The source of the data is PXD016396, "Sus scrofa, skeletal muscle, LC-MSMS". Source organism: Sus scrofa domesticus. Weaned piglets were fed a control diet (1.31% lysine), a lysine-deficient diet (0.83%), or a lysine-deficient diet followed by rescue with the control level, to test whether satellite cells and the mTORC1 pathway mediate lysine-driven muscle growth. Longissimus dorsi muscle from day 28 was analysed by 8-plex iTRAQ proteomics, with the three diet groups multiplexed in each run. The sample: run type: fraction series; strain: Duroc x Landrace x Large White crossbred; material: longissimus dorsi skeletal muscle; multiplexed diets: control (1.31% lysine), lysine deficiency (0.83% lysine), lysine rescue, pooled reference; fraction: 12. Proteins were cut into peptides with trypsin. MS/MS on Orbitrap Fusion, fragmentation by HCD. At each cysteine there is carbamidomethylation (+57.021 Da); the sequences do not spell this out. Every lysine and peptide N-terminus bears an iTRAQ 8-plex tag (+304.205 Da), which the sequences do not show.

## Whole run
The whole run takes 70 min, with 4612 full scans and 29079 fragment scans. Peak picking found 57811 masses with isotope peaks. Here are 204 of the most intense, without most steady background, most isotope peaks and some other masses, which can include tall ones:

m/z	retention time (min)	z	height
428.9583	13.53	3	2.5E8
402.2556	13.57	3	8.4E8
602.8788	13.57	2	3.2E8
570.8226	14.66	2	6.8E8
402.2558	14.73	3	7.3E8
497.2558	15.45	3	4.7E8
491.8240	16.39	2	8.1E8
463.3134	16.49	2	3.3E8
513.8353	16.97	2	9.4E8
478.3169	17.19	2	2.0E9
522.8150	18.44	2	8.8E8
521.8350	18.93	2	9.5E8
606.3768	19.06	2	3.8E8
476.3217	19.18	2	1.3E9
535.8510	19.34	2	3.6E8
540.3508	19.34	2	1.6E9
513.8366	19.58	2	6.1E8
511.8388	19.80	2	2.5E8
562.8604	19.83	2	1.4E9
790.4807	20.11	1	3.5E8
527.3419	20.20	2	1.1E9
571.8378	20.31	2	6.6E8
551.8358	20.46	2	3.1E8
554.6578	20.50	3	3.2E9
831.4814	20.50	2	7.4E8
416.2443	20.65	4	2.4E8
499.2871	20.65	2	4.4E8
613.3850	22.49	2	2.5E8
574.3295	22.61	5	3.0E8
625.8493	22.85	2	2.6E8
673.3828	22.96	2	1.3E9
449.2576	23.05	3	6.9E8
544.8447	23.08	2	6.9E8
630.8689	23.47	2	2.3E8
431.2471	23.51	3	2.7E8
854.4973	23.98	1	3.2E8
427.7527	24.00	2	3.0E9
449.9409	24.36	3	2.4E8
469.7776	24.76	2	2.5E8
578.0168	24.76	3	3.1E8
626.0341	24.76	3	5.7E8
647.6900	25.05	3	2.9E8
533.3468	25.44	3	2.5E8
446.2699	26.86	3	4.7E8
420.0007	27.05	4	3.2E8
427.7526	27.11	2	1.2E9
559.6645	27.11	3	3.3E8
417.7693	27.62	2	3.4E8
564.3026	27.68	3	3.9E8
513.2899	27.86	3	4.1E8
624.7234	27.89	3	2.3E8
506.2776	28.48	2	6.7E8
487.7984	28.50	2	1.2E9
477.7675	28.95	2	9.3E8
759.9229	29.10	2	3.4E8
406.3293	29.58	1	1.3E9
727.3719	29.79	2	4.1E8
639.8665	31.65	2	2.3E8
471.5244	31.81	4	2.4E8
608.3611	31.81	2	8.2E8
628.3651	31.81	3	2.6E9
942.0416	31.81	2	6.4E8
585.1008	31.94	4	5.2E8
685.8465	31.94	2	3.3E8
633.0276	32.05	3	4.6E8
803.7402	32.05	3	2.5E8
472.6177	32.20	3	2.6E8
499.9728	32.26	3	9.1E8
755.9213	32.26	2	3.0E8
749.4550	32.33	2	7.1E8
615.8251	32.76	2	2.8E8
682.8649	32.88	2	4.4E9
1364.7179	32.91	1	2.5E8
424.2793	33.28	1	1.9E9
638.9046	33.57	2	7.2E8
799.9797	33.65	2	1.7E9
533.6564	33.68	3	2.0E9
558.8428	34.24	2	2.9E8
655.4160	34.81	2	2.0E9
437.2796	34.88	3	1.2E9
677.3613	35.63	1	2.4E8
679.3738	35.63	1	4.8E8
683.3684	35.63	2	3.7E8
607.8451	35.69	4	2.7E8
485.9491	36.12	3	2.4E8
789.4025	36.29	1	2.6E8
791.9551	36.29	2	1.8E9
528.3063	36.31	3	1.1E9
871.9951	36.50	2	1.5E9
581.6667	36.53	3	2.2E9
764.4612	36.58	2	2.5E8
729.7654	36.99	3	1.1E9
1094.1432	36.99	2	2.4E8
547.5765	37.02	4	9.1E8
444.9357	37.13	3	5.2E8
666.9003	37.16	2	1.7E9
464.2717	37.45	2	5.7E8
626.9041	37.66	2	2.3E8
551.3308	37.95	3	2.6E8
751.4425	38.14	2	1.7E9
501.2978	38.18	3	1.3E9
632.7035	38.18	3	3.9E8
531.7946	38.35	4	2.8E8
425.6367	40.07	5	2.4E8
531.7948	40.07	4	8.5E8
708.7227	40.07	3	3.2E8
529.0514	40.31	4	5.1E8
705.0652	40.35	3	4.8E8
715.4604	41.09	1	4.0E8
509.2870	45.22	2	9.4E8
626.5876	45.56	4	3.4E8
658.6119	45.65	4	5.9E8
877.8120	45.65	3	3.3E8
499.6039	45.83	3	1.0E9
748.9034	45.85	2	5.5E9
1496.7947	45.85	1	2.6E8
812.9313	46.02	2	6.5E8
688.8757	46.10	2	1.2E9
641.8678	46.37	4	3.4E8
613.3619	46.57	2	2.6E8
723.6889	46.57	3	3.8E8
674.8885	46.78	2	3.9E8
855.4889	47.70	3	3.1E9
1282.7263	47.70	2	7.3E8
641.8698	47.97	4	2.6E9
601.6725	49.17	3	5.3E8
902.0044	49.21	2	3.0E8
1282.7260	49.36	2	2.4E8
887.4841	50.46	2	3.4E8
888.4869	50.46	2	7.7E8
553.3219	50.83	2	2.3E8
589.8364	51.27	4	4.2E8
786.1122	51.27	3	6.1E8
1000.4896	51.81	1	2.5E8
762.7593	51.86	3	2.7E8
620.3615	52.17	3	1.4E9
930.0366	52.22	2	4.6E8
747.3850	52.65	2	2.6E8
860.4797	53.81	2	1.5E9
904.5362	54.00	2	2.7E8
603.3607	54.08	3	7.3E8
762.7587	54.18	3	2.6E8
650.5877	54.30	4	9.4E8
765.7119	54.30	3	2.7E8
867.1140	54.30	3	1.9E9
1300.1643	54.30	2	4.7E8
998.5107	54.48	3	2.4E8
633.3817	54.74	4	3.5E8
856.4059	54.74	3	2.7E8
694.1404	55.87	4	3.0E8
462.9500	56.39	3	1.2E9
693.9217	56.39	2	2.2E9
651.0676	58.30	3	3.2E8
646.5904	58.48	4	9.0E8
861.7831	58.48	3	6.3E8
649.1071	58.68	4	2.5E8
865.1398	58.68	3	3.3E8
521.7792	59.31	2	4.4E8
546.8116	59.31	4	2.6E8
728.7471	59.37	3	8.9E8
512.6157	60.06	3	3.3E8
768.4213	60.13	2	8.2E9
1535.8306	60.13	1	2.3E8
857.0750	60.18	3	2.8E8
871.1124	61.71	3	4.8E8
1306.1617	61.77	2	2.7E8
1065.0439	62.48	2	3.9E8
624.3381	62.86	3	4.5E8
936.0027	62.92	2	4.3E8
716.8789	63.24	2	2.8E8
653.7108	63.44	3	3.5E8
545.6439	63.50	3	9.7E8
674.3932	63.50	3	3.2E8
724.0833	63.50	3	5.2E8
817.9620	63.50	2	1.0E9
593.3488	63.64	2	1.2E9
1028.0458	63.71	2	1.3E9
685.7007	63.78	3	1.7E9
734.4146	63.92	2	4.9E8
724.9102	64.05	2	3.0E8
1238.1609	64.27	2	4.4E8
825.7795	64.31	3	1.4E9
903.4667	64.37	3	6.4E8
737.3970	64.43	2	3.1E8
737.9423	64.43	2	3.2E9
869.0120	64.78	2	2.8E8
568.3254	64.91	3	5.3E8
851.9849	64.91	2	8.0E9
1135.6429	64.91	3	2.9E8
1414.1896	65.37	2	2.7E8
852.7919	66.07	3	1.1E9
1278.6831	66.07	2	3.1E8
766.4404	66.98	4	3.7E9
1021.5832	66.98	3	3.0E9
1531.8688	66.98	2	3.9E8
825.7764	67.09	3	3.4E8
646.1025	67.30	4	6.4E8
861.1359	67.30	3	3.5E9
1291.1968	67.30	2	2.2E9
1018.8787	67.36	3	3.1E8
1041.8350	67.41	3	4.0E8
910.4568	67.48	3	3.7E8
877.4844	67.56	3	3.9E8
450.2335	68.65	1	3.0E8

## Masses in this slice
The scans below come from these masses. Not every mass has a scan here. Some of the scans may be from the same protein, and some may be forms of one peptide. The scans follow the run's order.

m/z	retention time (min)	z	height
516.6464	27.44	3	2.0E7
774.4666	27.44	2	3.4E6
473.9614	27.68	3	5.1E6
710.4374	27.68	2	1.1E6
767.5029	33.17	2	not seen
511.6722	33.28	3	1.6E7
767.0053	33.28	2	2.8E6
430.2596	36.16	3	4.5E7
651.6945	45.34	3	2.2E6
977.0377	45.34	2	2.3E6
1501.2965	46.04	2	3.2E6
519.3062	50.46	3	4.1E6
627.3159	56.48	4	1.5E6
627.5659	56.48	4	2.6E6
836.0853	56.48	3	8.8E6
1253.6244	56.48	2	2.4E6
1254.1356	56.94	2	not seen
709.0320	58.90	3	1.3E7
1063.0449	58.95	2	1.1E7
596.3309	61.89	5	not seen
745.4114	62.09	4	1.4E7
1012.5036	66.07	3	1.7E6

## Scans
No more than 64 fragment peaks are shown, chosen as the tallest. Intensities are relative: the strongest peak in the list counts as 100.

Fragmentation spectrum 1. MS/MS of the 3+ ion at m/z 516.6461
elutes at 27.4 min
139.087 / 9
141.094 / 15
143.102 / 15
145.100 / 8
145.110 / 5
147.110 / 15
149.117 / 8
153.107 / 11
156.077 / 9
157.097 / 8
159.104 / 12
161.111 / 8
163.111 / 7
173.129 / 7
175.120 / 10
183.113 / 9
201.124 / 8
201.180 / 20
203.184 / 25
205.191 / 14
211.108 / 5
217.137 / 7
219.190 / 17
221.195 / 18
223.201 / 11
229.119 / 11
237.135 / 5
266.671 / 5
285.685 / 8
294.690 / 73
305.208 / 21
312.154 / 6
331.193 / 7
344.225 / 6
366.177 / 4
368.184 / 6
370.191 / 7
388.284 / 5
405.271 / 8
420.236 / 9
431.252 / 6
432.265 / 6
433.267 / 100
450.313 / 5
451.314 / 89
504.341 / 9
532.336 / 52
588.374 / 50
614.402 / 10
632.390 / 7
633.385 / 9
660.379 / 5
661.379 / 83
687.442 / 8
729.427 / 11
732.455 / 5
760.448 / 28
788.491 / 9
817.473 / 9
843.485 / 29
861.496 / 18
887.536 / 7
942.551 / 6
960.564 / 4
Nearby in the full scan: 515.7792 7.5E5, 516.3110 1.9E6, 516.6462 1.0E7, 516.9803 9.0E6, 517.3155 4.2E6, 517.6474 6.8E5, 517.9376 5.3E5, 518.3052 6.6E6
Suggested sequence: QVEVTVHK
Match confidence: confident, 99%
From: Plectin (A0A8D0NHE9)
Matched peaks: 451.314 -> y1, 588.374 -> y2, 294.690 -> y2²⁺, 687.442 -> y3, 344.225 -> y3²⁺, 788.491 -> y4, 433.267 -> b1, 532.336 -> b2, 661.379 -> b3, 760.448 -> b4, 861.496 -> b5, 960.564 -> b6, 843.485 -> b5-H2O, 942.551 -> b6-H2O, 405.271 -> a1, 504.341 -> a2, 633.385 -> a3, 732.455 -> a4, 173.129 -> int VT-CO, 183.113 -> int VT-H2O, 201.124 -> int VT, 211.108 -> int VE-H2O, 229.119 -> int VE, 237.135 -> int VH

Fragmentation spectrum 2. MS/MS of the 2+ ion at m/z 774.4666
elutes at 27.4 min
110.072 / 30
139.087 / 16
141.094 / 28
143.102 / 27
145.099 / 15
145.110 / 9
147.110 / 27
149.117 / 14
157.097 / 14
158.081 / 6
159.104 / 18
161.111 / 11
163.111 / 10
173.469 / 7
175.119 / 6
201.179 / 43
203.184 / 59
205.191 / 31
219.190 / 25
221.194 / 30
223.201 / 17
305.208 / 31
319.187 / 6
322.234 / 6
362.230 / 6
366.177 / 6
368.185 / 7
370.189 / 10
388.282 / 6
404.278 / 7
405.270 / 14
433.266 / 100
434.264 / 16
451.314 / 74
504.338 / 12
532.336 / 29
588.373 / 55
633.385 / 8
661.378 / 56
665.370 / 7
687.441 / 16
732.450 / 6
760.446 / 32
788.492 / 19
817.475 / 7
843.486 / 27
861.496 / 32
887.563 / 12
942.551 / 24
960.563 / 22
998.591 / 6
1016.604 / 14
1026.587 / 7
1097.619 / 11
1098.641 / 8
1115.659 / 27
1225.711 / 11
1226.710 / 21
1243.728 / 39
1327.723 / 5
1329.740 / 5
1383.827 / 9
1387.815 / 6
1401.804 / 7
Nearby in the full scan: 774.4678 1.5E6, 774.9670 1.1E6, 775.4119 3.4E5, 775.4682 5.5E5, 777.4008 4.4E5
Same neutral mass as scan 1, at another charge and at about the same time. The peaks in common include that scan's b3, b4, b5, b6, y1, y2, y3 and y4.
Suggested sequence: QVEVTVHK
Match confidence: confident, 99%
From: Plectin (A0A8D0NHE9)
Matched peaks: 451.314 -> y1, 588.373 -> y2, 687.441 -> y3, 788.492 -> y4, 887.563 -> y5, 1016.604 -> y6, 1115.659 -> y7, 433.266 -> b1, 532.336 -> b2, 661.378 -> b3, 760.446 -> b4, 861.496 -> b5, 960.563 -> b6, 1097.619 -> b7, 998.591 -> y6-H2O, 1098.641 -> y7-NH3, 843.486 -> b5-H2O, 942.551 -> b6-H2O, 405.270 -> a1, 504.338 -> a2, 633.385 -> a3, 732.450 -> a4, 110.072 -> imm(H), 305.208 -> cleaved tag

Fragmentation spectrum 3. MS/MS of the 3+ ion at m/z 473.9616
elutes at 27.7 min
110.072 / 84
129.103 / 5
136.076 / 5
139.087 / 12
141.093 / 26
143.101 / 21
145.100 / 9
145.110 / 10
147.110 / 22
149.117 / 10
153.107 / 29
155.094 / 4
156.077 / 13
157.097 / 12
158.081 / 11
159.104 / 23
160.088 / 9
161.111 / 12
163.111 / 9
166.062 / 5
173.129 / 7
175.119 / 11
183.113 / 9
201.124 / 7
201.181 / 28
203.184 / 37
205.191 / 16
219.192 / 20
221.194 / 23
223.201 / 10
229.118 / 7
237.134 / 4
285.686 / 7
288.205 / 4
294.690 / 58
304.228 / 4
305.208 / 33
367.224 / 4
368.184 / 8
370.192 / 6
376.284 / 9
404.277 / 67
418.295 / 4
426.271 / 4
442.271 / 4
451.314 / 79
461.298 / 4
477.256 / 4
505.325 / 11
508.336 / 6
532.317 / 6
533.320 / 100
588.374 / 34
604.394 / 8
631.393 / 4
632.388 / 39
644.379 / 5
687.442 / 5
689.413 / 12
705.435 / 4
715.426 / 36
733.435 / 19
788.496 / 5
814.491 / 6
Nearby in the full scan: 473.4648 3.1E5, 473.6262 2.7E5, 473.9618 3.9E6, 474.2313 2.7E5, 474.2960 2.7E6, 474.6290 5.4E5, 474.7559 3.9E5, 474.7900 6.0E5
Against scan 1, the neutral mass is about 128.05 Da lighter. Shared peaks include that scan's y1, y2, y2²⁺, y3 and y4. Moved by the same mass: that scan's b2 to 404.277 (b1 here), b3 to 533.320 (b2 here), b4 to 632.388 (b3 here), b5 to 733.435 (b4 here).
Suggested sequence: VEVTVHK
Match confidence: confident, 99%
From: Plectin (A0A8D0NHE9)
Matched peaks: 451.314 -> y1, 588.374 -> y2, 294.690 -> y2²⁺, 687.442 -> y3, 788.496 -> y4, 404.277 -> b1, 533.320 -> b2, 632.388 -> b3, 733.435 -> b4, 715.426 -> b4-H2O, 814.491 -> b5-H2O, 376.284 -> a1, 505.325 -> a2, 604.394 -> a3, 173.129 -> int VT-CO, 183.113 -> int VT-H2O, 201.124 -> int VT, 229.118 -> int EV, 237.134 -> int VH, 110.072 -> imm(H)

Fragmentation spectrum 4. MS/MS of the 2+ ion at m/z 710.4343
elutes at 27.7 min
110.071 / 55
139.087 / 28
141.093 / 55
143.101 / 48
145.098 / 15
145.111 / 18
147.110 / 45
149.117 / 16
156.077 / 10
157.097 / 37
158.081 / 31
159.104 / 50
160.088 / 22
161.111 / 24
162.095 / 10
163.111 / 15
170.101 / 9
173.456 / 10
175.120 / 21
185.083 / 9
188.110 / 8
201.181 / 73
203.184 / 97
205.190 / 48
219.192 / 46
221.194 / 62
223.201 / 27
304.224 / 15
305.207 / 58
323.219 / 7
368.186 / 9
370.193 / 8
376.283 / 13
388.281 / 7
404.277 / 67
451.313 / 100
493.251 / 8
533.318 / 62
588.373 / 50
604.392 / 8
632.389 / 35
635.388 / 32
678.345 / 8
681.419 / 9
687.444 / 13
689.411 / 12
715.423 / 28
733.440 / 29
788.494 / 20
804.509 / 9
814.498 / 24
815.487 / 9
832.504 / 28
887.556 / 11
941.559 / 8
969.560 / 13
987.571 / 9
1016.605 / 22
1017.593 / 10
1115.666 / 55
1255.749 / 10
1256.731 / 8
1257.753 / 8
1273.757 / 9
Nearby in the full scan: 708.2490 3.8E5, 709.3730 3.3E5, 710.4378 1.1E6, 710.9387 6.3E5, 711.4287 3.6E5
Same neutral mass as scan 3, in a different charge state and at about the same time. Recurring here: that scan's b1, b2, b3, b4, y1, y2, y3 and y4.
Suggested sequence: VEVTVHK
Match confidence: confident, 99%
From: Plectin (A0A8D0NHE9)
Matched peaks: 451.313 -> y1, 588.373 -> y2, 687.444 -> y3, 788.494 -> y4, 887.556 -> y5, 1016.605 -> y6, 404.277 -> b1, 533.318 -> b2, 632.389 -> b3, 733.440 -> b4, 832.504 -> b5, 969.560 -> b6, 715.423 -> b4-H2O, 814.498 -> b5-H2O, 376.283 -> a1, 604.392 -> a3, 804.509 -> a5, 110.071 -> imm(H)

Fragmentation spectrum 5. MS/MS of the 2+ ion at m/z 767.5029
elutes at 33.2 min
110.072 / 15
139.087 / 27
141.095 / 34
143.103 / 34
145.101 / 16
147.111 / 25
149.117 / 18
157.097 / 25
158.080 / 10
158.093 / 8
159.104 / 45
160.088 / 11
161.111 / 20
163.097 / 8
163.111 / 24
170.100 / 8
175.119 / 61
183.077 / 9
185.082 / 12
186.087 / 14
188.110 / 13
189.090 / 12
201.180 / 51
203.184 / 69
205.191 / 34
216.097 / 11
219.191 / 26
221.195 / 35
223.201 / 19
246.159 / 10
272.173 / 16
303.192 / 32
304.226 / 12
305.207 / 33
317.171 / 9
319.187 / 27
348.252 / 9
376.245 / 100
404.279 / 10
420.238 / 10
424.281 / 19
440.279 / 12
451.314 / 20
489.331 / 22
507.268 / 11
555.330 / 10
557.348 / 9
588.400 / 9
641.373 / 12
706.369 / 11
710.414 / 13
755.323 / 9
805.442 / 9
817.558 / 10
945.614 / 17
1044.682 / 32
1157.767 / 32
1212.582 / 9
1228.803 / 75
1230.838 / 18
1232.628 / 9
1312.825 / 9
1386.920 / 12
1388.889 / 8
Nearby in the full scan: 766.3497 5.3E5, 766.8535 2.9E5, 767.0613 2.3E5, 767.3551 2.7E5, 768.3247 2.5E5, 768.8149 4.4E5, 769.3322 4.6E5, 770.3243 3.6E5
Suggested sequence: AIVQLKPR picked at isotope +1
Match confidence: confident, 99%
From: Plectin (A0A8D0NHE9)
Matched peaks: 175.119 -> y1, 272.173 -> y2, 817.558 -> y4, 945.614 -> y5, 1044.682 -> y6, 1157.767 -> y7, 376.245 -> b1, 489.331 -> b2, 588.400 -> b3, 158.093 -> y1-NH3, 348.252 -> a1

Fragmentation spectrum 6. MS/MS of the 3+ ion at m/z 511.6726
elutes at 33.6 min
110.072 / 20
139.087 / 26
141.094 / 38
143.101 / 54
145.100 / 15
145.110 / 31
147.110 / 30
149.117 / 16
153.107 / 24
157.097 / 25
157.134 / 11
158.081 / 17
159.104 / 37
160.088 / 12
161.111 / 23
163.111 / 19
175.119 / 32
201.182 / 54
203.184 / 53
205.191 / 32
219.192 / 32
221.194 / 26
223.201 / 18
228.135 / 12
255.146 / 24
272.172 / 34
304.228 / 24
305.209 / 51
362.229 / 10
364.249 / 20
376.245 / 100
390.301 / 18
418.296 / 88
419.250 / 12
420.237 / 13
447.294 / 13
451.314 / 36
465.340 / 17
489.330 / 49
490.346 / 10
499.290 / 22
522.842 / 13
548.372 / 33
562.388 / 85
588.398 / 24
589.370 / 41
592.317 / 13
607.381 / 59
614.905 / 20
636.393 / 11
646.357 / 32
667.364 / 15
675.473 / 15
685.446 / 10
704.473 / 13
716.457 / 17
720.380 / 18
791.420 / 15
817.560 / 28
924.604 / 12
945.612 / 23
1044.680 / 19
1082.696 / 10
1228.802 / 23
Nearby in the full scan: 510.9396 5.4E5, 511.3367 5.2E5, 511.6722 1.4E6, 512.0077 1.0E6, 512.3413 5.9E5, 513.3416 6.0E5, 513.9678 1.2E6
Suggested sequence: AIVQLKPR
Match confidence: confident, 99%
From: Plectin (A0A8D0NHE9)
Matched peaks: 175.119 -> y1, 272.172 -> y2, 704.473 -> y3, 817.560 -> y4, 945.612 -> y5, 1044.680 -> y6, 522.842 -> y6²⁺, 376.245 -> b1, 489.330 -> b2, 588.398 -> b3, 716.457 -> b4, 255.146 -> y2-NH3, 305.209 -> cleaved tag

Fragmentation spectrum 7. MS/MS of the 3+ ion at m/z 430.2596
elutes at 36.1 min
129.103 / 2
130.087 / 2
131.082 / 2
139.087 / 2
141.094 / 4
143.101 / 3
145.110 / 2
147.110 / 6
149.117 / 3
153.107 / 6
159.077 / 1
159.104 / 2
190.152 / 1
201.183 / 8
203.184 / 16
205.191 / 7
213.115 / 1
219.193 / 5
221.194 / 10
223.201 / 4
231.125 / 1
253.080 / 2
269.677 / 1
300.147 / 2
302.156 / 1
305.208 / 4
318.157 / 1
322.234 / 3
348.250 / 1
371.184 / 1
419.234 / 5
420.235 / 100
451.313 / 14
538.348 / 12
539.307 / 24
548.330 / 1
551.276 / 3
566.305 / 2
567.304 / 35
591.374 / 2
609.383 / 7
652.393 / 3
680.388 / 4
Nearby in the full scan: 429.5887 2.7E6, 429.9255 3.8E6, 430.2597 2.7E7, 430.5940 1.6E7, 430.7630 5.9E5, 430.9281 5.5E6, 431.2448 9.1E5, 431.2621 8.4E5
Suggested sequence: no peptide assigned

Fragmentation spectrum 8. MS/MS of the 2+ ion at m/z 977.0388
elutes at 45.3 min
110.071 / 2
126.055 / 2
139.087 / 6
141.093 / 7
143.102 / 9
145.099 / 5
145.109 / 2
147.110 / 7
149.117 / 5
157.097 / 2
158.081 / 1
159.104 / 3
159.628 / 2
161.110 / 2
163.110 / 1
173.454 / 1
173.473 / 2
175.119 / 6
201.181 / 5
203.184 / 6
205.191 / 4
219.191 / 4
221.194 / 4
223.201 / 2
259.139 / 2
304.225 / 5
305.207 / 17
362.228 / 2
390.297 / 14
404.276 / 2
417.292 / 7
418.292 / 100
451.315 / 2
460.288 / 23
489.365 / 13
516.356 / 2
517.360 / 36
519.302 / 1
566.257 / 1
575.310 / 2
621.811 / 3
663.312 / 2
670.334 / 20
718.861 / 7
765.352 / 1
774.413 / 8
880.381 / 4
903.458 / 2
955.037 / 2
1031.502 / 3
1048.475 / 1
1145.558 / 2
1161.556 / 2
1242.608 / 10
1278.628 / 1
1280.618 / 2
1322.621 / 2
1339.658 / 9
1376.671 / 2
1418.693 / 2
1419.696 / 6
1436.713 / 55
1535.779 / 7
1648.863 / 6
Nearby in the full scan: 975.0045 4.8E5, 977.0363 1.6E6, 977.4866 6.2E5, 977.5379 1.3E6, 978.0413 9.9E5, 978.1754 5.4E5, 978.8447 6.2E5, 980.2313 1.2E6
Suggested sequence: LVPPPNQEAQDAITR
Match confidence: confident, 99%
From: Plectin (A0A8D0NHE9)
Matched peaks: 175.119 -> y1, 460.288 -> y4, 575.310 -> y5, 774.413 -> y7, 903.458 -> y8, 1031.502 -> y9, 1145.558 -> y10, 1242.608 -> y11, 621.811 -> y11²⁺, 1339.658 -> y12, 670.334 -> y12²⁺, 1436.713 -> y13, 718.861 -> y13²⁺, 1535.779 -> y14, 418.292 -> b1, 517.360 -> b2, 259.139 -> y2-NH3, 1322.621 -> y12-NH3, 1418.693 -> y13-H2O, 1419.696 -> y13-NH3, 390.297 -> a1, 489.365 -> a2, 566.257 -> int PPNQE, 663.312 -> int PPPNQE

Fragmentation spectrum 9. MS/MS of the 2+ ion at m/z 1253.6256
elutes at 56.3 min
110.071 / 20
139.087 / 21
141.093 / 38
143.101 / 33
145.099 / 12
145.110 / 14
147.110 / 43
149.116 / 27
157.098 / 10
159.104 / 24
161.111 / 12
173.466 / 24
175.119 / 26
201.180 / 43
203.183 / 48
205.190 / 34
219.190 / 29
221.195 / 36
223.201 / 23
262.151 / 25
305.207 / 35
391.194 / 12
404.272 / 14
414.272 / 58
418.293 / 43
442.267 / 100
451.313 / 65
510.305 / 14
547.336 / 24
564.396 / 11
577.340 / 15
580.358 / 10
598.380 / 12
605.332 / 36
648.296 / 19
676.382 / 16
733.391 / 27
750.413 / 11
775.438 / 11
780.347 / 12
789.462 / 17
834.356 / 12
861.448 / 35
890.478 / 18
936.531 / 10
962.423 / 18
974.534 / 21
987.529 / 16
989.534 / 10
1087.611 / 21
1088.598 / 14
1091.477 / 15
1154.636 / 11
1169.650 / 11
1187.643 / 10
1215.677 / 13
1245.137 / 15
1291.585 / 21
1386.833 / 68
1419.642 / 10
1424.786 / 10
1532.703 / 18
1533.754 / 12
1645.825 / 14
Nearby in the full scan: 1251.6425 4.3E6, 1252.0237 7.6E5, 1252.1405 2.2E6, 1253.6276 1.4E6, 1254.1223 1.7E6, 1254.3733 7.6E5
Suggested sequence: HYQQLLQSLEQGEQEESR
Match confidence: confident, 99%
From: Plectin (A0A8D0NHE9)
Matched peaks: 175.119 -> y1, 262.151 -> y2, 391.194 -> y3, 648.296 -> y5, 834.356 -> y7, 962.423 -> y8, 1091.477 -> y9, 1291.585 -> y11, 1419.642 -> y12, 1532.703 -> y13, 1645.825 -> y14, 442.267 -> b1, 605.332 -> b2, 733.391 -> b3, 861.448 -> b4, 974.534 -> b5, 1087.611 -> b6, 1215.677 -> b7, 414.272 -> a1, 577.340 -> a2, 1245.137 -> prec-NH3²⁺, 110.071 -> imm(H)

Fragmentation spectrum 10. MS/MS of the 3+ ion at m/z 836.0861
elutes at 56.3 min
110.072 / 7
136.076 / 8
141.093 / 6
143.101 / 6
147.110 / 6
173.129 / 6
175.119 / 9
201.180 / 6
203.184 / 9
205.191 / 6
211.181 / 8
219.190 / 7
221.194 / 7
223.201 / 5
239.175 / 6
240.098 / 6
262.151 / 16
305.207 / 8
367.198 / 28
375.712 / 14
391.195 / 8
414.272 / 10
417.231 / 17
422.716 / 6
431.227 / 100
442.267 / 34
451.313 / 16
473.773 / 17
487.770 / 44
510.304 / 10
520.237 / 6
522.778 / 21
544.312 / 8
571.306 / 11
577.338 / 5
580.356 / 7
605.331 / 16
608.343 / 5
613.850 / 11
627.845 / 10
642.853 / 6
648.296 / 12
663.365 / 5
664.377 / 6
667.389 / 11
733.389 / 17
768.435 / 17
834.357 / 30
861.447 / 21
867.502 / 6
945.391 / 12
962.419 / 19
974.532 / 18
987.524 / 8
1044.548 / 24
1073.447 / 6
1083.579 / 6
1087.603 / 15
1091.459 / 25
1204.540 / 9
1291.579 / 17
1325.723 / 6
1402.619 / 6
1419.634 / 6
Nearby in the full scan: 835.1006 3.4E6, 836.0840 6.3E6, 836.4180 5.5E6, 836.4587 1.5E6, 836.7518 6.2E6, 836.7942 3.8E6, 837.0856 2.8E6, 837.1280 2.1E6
The same neutral mass as scan 9, at another charge and at about the same time. The peaks in common include that scan's y2, y3, y5, y7, y8, y9, y11 and y12.
Suggested sequence: HYQQLLQSLEQGEQEESR
Match confidence: confident, 99%
From: Plectin (A0A8D0NHE9)
Matched peaks: 175.119 -> y1, 262.151 -> y2, 391.195 -> y3, 520.237 -> y4, 648.296 -> y5, 834.357 -> y7, 962.419 -> y8, 1091.459 -> y9, 1204.540 -> y10, 1291.579 -> y11, 1419.634 -> y12, 442.267 -> b1, 605.331 -> b2, 733.389 -> b3, 367.198 -> b3²⁺, 861.447 -> b4, 431.227 -> b4²⁺, 974.532 -> b5, 487.770 -> b5²⁺, 1087.603 -> b6, 544.312 -> b6²⁺, 608.343 -> b7²⁺, 945.391 -> y8-NH3, 1073.447 -> y9-H2O, 1402.619 -> y12-NH3, 422.716 -> b4-NH3²⁺, 642.853 -> b8-H2O²⁺, 414.272 -> a1, 577.338 -> a2, 110.072 -> imm(H), 136.076 -> imm(Y)

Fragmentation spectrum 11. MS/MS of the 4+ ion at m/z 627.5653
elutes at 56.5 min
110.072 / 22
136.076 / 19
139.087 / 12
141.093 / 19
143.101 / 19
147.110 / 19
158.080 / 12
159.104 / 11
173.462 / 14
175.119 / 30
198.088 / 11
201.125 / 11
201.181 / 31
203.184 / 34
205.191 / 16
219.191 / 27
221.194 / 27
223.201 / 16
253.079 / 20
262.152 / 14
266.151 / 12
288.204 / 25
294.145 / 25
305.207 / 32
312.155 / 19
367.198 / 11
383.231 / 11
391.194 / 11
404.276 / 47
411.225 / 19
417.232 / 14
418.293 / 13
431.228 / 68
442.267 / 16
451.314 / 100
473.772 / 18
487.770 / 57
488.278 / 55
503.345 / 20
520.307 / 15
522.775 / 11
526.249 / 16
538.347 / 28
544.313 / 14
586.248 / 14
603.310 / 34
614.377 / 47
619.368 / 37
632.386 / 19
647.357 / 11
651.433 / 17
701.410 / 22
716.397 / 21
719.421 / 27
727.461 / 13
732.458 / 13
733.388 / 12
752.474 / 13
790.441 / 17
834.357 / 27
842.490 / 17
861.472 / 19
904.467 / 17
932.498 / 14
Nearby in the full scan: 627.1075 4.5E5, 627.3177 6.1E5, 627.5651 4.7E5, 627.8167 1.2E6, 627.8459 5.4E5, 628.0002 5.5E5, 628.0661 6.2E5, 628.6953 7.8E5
Suggested sequence: HYQQLLQSLEQGEQEESR picked at isotope +1
Match confidence: fairly confident, 95%
From: Plectin (A0A8D0NHE9)
Matched peaks: 175.119 -> y1, 262.152 -> y2, 391.194 -> y3, 834.357 -> y7, 442.267 -> b1, 733.388 -> b3, 367.198 -> b3²⁺, 431.228 -> b4²⁺, 487.770 -> b5²⁺, 544.313 -> b6²⁺, 110.072 -> imm(H), 136.076 -> imm(Y)

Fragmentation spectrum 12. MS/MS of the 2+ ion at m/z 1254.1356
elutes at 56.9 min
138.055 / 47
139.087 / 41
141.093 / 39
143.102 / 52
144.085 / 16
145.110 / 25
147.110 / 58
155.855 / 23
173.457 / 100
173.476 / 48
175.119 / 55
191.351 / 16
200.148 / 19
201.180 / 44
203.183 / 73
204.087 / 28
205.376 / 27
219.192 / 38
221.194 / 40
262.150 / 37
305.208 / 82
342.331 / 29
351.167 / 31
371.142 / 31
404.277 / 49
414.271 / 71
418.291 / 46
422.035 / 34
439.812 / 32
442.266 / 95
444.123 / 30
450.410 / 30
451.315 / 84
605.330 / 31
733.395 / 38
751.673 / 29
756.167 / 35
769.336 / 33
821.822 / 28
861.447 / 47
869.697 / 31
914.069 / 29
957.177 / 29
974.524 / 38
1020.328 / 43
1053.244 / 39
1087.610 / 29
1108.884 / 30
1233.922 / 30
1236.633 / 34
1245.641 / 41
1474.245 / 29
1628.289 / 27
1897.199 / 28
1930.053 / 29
Suggested sequence: HYQQLLQSLEQGEQEESR picked at isotope +1
Match confidence: fairly confident, 85%
From: Plectin (A0A8D0NHE9)
Matched peaks: 175.119 -> y1, 262.150 -> y2, 442.266 -> b1, 605.330 -> b2, 733.395 -> b3, 861.447 -> b4, 974.524 -> b5, 1087.610 -> b6, 414.271 -> a1, 305.208 -> cleaved tag

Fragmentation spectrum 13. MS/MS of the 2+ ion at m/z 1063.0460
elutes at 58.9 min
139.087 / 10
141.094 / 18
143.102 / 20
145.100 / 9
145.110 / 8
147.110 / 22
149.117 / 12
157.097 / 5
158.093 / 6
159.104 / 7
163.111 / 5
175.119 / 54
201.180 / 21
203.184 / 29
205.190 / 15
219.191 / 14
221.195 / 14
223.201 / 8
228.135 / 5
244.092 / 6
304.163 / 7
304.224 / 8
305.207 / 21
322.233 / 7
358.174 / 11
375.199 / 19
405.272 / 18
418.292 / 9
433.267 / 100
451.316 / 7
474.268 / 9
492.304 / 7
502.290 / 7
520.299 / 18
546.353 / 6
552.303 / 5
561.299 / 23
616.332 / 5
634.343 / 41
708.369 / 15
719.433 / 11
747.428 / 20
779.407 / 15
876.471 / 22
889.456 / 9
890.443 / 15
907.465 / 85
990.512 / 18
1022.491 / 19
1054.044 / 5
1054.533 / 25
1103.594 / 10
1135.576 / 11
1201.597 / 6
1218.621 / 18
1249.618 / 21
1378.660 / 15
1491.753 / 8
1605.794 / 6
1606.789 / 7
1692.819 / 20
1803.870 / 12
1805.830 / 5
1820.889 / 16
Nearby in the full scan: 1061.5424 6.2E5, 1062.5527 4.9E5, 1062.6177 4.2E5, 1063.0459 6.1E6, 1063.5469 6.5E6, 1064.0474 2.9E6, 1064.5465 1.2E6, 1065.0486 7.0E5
Suggested sequence: QSNLENLDQAFSVAER
Match confidence: confident, 99%
From: Plectin (A0A8D0NHE9)
Matched peaks: 175.119 -> y1, 304.163 -> y2, 375.199 -> y3, 474.268 -> y4, 561.299 -> y5, 708.369 -> y6, 779.407 -> y7, 907.465 -> y8, 1022.491 -> y9, 1135.576 -> y10, 1249.618 -> y11, 1378.660 -> y12, 1491.753 -> y13, 1605.794 -> y14, 1692.819 -> y15, 433.267 -> b1, 520.299 -> b2, 634.343 -> b3, 747.428 -> b4, 876.471 -> b5, 990.512 -> b6, 1103.594 -> b7, 1218.621 -> b8, 158.093 -> y1-NH3, 358.174 -> y3-NH3, 889.456 -> y8-H2O, 890.443 -> y8-NH3, 502.290 -> b2-H2O, 616.332 -> b3-H2O, 1201.597 -> b8-NH3, 405.272 -> a1, 492.304 -> a2, 719.433 -> a4, 1054.044 -> prec-H2O²⁺, 1054.533 -> prec-NH3²⁺, 228.135 -> int NL, 244.092 -> int EN, 1606.789 -> y14 isotope

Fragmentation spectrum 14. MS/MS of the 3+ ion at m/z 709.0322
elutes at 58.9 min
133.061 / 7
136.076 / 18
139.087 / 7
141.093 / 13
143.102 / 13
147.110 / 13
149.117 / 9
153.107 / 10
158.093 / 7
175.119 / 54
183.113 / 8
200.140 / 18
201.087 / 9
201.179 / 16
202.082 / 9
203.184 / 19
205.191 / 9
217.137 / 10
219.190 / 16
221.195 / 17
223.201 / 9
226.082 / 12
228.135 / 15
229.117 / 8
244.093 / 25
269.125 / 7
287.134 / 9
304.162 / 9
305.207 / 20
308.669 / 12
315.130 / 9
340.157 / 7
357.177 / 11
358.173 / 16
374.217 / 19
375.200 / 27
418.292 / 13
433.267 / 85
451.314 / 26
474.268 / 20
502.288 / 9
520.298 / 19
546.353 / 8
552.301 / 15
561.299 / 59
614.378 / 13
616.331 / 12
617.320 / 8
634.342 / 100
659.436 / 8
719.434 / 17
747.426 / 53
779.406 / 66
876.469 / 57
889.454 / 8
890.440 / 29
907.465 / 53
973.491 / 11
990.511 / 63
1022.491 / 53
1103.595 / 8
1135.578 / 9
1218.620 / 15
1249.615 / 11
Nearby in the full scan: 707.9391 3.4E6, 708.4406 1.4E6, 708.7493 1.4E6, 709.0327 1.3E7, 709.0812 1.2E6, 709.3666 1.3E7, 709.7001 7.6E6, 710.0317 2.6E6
Same neutral mass as scan 13, in a different charge state and at about the same time. Recurring here: that scan's y3, y4, y5, y7, y8, y9, y10 and y11.
Suggested sequence: QSNLENLDQAFSVAER
Match confidence: confident, 99%
From: Plectin (A0A8D0NHE9)
Matched peaks: 175.119 -> y1, 304.162 -> y2, 375.200 -> y3, 474.268 -> y4, 561.299 -> y5, 779.406 -> y7, 907.465 -> y8, 1022.491 -> y9, 1135.578 -> y10, 1249.615 -> y11, 433.267 -> b1, 520.298 -> b2, 634.342 -> b3, 747.426 -> b4, 876.469 -> b5, 990.511 -> b6, 1103.595 -> b7, 1218.620 -> b8, 158.093 -> y1-NH3, 287.134 -> y2-NH3, 358.173 -> y3-NH3, 889.454 -> y8-H2O, 890.440 -> y8-NH3, 502.288 -> b2-H2O, 616.331 -> b3-H2O, 617.320 -> b3-NH3, 973.491 -> b6-NH3, 719.434 -> a4, 200.140 -> int NL-CO, 201.087 -> int AE, 202.082 -> int SN, 226.082 -> int EN-H2O, 228.135 -> int NL, 229.117 -> int LD, 244.093 -> int EN, 315.130 -> int DQA, 357.177 -> int NLE

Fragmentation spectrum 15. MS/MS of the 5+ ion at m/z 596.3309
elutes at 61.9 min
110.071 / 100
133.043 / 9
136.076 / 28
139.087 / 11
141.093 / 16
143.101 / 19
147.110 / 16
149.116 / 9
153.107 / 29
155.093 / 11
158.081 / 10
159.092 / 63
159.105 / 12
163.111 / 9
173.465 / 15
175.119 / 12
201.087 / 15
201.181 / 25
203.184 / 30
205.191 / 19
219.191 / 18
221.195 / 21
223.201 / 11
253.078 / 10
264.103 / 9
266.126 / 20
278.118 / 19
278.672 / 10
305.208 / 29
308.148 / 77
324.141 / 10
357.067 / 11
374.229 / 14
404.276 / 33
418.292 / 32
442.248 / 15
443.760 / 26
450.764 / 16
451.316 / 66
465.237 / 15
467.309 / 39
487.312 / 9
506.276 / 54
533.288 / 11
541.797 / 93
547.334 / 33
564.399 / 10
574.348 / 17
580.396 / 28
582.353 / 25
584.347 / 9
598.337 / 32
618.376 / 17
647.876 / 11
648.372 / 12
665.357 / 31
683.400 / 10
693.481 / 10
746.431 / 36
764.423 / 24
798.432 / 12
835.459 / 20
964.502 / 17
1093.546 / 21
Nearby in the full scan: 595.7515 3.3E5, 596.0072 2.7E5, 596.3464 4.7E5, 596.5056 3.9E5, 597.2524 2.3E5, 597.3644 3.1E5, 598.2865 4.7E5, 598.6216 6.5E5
Suggested sequence: LEAQHQALVALWHQLHTDMK
Match confidence: confident, 99%
From: Plectin (A0A8D0NHE9)
Matched peaks: 451.316 -> y1, 582.353 -> y2, 798.432 -> y4, 418.292 -> b1, 547.334 -> b2, 618.376 -> b3, 746.431 -> b4, 442.248 -> b5²⁺, 506.276 -> b6²⁺, 541.797 -> b7²⁺, 598.337 -> b8²⁺, 647.876 -> b9²⁺, 683.400 -> b10²⁺, 533.288 -> b7-NH3²⁺, 201.087 -> int EA, 266.126 -> int QH, 324.141 -> int WH, 110.071 -> imm(H), 159.092 -> imm(W), 648.372 -> b9²⁺ isotope

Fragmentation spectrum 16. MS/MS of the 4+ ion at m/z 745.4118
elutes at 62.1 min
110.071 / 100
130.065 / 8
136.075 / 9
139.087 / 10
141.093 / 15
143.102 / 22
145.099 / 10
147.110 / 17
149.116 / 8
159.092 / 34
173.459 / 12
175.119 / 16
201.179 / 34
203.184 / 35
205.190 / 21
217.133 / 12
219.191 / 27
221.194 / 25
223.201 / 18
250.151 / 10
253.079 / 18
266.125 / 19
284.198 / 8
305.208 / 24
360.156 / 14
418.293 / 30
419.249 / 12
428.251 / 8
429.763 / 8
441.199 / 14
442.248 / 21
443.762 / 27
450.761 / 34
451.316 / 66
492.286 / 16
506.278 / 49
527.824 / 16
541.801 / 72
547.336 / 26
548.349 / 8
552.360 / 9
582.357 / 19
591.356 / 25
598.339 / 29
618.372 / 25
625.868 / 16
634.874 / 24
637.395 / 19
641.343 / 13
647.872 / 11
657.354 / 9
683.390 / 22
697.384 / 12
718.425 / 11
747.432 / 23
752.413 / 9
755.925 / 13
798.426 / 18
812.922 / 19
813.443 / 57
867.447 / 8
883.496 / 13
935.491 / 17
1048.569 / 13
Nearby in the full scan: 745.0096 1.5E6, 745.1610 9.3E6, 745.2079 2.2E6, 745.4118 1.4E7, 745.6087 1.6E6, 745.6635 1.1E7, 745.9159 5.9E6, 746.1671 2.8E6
Suggested sequence: LEAQHQALVALWHQLHTDMK picked at isotope +1
Match confidence: confident, 99%
From: Plectin (A0A8D0NHE9)
Matched peaks: 451.316 -> y1, 582.357 -> y2, 697.384 -> y3, 798.426 -> y4, 935.491 -> y5, 1048.569 -> y6, 657.354 -> y8²⁺, 418.293 -> b1, 547.336 -> b2, 618.372 -> b3, 883.496 -> b5, 442.248 -> b5²⁺, 506.278 -> b6²⁺, 541.801 -> b7²⁺, 598.339 -> b8²⁺, 647.872 -> b9²⁺, 683.390 -> b10²⁺, 266.125 -> int QH, 284.198 -> int ALV, 110.071 -> imm(H), 159.092 -> imm(W)

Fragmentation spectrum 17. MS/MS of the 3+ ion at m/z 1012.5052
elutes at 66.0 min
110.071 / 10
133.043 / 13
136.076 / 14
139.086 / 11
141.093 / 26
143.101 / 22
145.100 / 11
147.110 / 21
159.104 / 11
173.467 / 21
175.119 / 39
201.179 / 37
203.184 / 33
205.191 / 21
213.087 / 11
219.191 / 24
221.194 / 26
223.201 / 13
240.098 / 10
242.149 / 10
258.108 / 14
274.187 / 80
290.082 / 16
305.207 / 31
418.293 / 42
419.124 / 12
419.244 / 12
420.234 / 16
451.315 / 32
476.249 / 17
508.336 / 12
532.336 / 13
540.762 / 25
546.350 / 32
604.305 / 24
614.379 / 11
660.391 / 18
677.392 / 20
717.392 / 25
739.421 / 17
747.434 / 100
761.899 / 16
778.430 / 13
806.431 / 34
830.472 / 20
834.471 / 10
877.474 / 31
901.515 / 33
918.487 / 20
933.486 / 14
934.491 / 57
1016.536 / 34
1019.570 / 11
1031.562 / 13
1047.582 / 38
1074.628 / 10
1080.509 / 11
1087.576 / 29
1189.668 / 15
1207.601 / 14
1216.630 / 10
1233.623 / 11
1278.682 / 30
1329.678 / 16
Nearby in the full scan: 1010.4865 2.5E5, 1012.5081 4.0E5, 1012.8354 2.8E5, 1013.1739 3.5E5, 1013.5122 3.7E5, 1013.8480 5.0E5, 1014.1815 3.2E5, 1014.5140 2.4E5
Suggested sequence: LQMEAGLCEEQLNQADALLQSDVR
Match confidence: confident, 99%
From: Plectin (A0A8D0NHE9)
Matched peaks: 175.119 -> y1, 274.187 -> y2, 476.249 -> y4, 604.305 -> y5, 717.392 -> y6, 830.472 -> y7, 901.515 -> y8, 1016.536 -> y9, 1087.576 -> y10, 1329.678 -> y12, 418.293 -> b1, 546.350 -> b2, 677.392 -> b3, 806.431 -> b4, 877.474 -> b5, 934.491 -> b6, 1047.582 -> b7, 1207.601 -> b8, 240.098 -> int EQ-H2O, 242.149 -> int QL, 258.108 -> int EQ, 290.082 -> int CE, 419.124 -> int CEE, 133.043 -> imm(C(cam))

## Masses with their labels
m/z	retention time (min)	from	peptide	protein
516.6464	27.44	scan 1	QVEVTVHK	Plectin (A0A8D0NHE9)
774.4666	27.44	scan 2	QVEVTVHK	Plectin (A0A8D0NHE9)
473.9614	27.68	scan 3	VEVTVHK	Plectin (A0A8D0NHE9)
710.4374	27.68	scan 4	VEVTVHK	Plectin (A0A8D0NHE9)
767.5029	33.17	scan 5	AIVQLKPR picked at isotope +1	Plectin (A0A8D0NHE9)
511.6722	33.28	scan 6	AIVQLKPR	Plectin (A0A8D0NHE9)
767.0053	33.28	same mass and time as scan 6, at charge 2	AIVQLKPR	Plectin (A0A8D0NHE9)
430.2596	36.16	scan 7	unknown	-
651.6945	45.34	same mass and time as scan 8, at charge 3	LVPPPNQEAQDAITR	Plectin (A0A8D0NHE9)
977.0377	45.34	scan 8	LVPPPNQEAQDAITR	Plectin (A0A8D0NHE9)
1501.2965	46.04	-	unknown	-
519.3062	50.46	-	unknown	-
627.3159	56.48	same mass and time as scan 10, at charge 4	HYQQLLQSLEQGEQEESR	Plectin (A0A8D0NHE9)
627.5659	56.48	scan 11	HYQQLLQSLEQGEQEESR picked at isotope +1	Plectin (A0A8D0NHE9)
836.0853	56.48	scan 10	HYQQLLQSLEQGEQEESR	Plectin (A0A8D0NHE9)
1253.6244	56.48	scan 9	HYQQLLQSLEQGEQEESR	Plectin (A0A8D0NHE9)
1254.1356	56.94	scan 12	HYQQLLQSLEQGEQEESR picked at isotope +1	Plectin (A0A8D0NHE9)
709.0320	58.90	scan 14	QSNLENLDQAFSVAER	Plectin (A0A8D0NHE9)
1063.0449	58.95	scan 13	QSNLENLDQAFSVAER	Plectin (A0A8D0NHE9)
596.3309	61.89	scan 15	LEAQHQALVALWHQLHTDMK	Plectin (A0A8D0NHE9)
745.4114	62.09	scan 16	LEAQHQALVALWHQLHTDMK picked at isotope +1	Plectin (A0A8D0NHE9)
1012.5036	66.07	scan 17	LQMEAGLCEEQLNQADALLQSDVR	Plectin (A0A8D0NHE9)

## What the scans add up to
- Scans 1, 2, 3, 4, 5, 6, 8, 9, 10, 11, 12, 13, 14, 15, 16 and 17: 8 peptides of Plectin (A0A8D0NHE9). These scans cover residues 1013-1028, 1201-1224, 1552-1559, 1579-1586, 1619-1653 and 1726-1743 of its 5470 residues.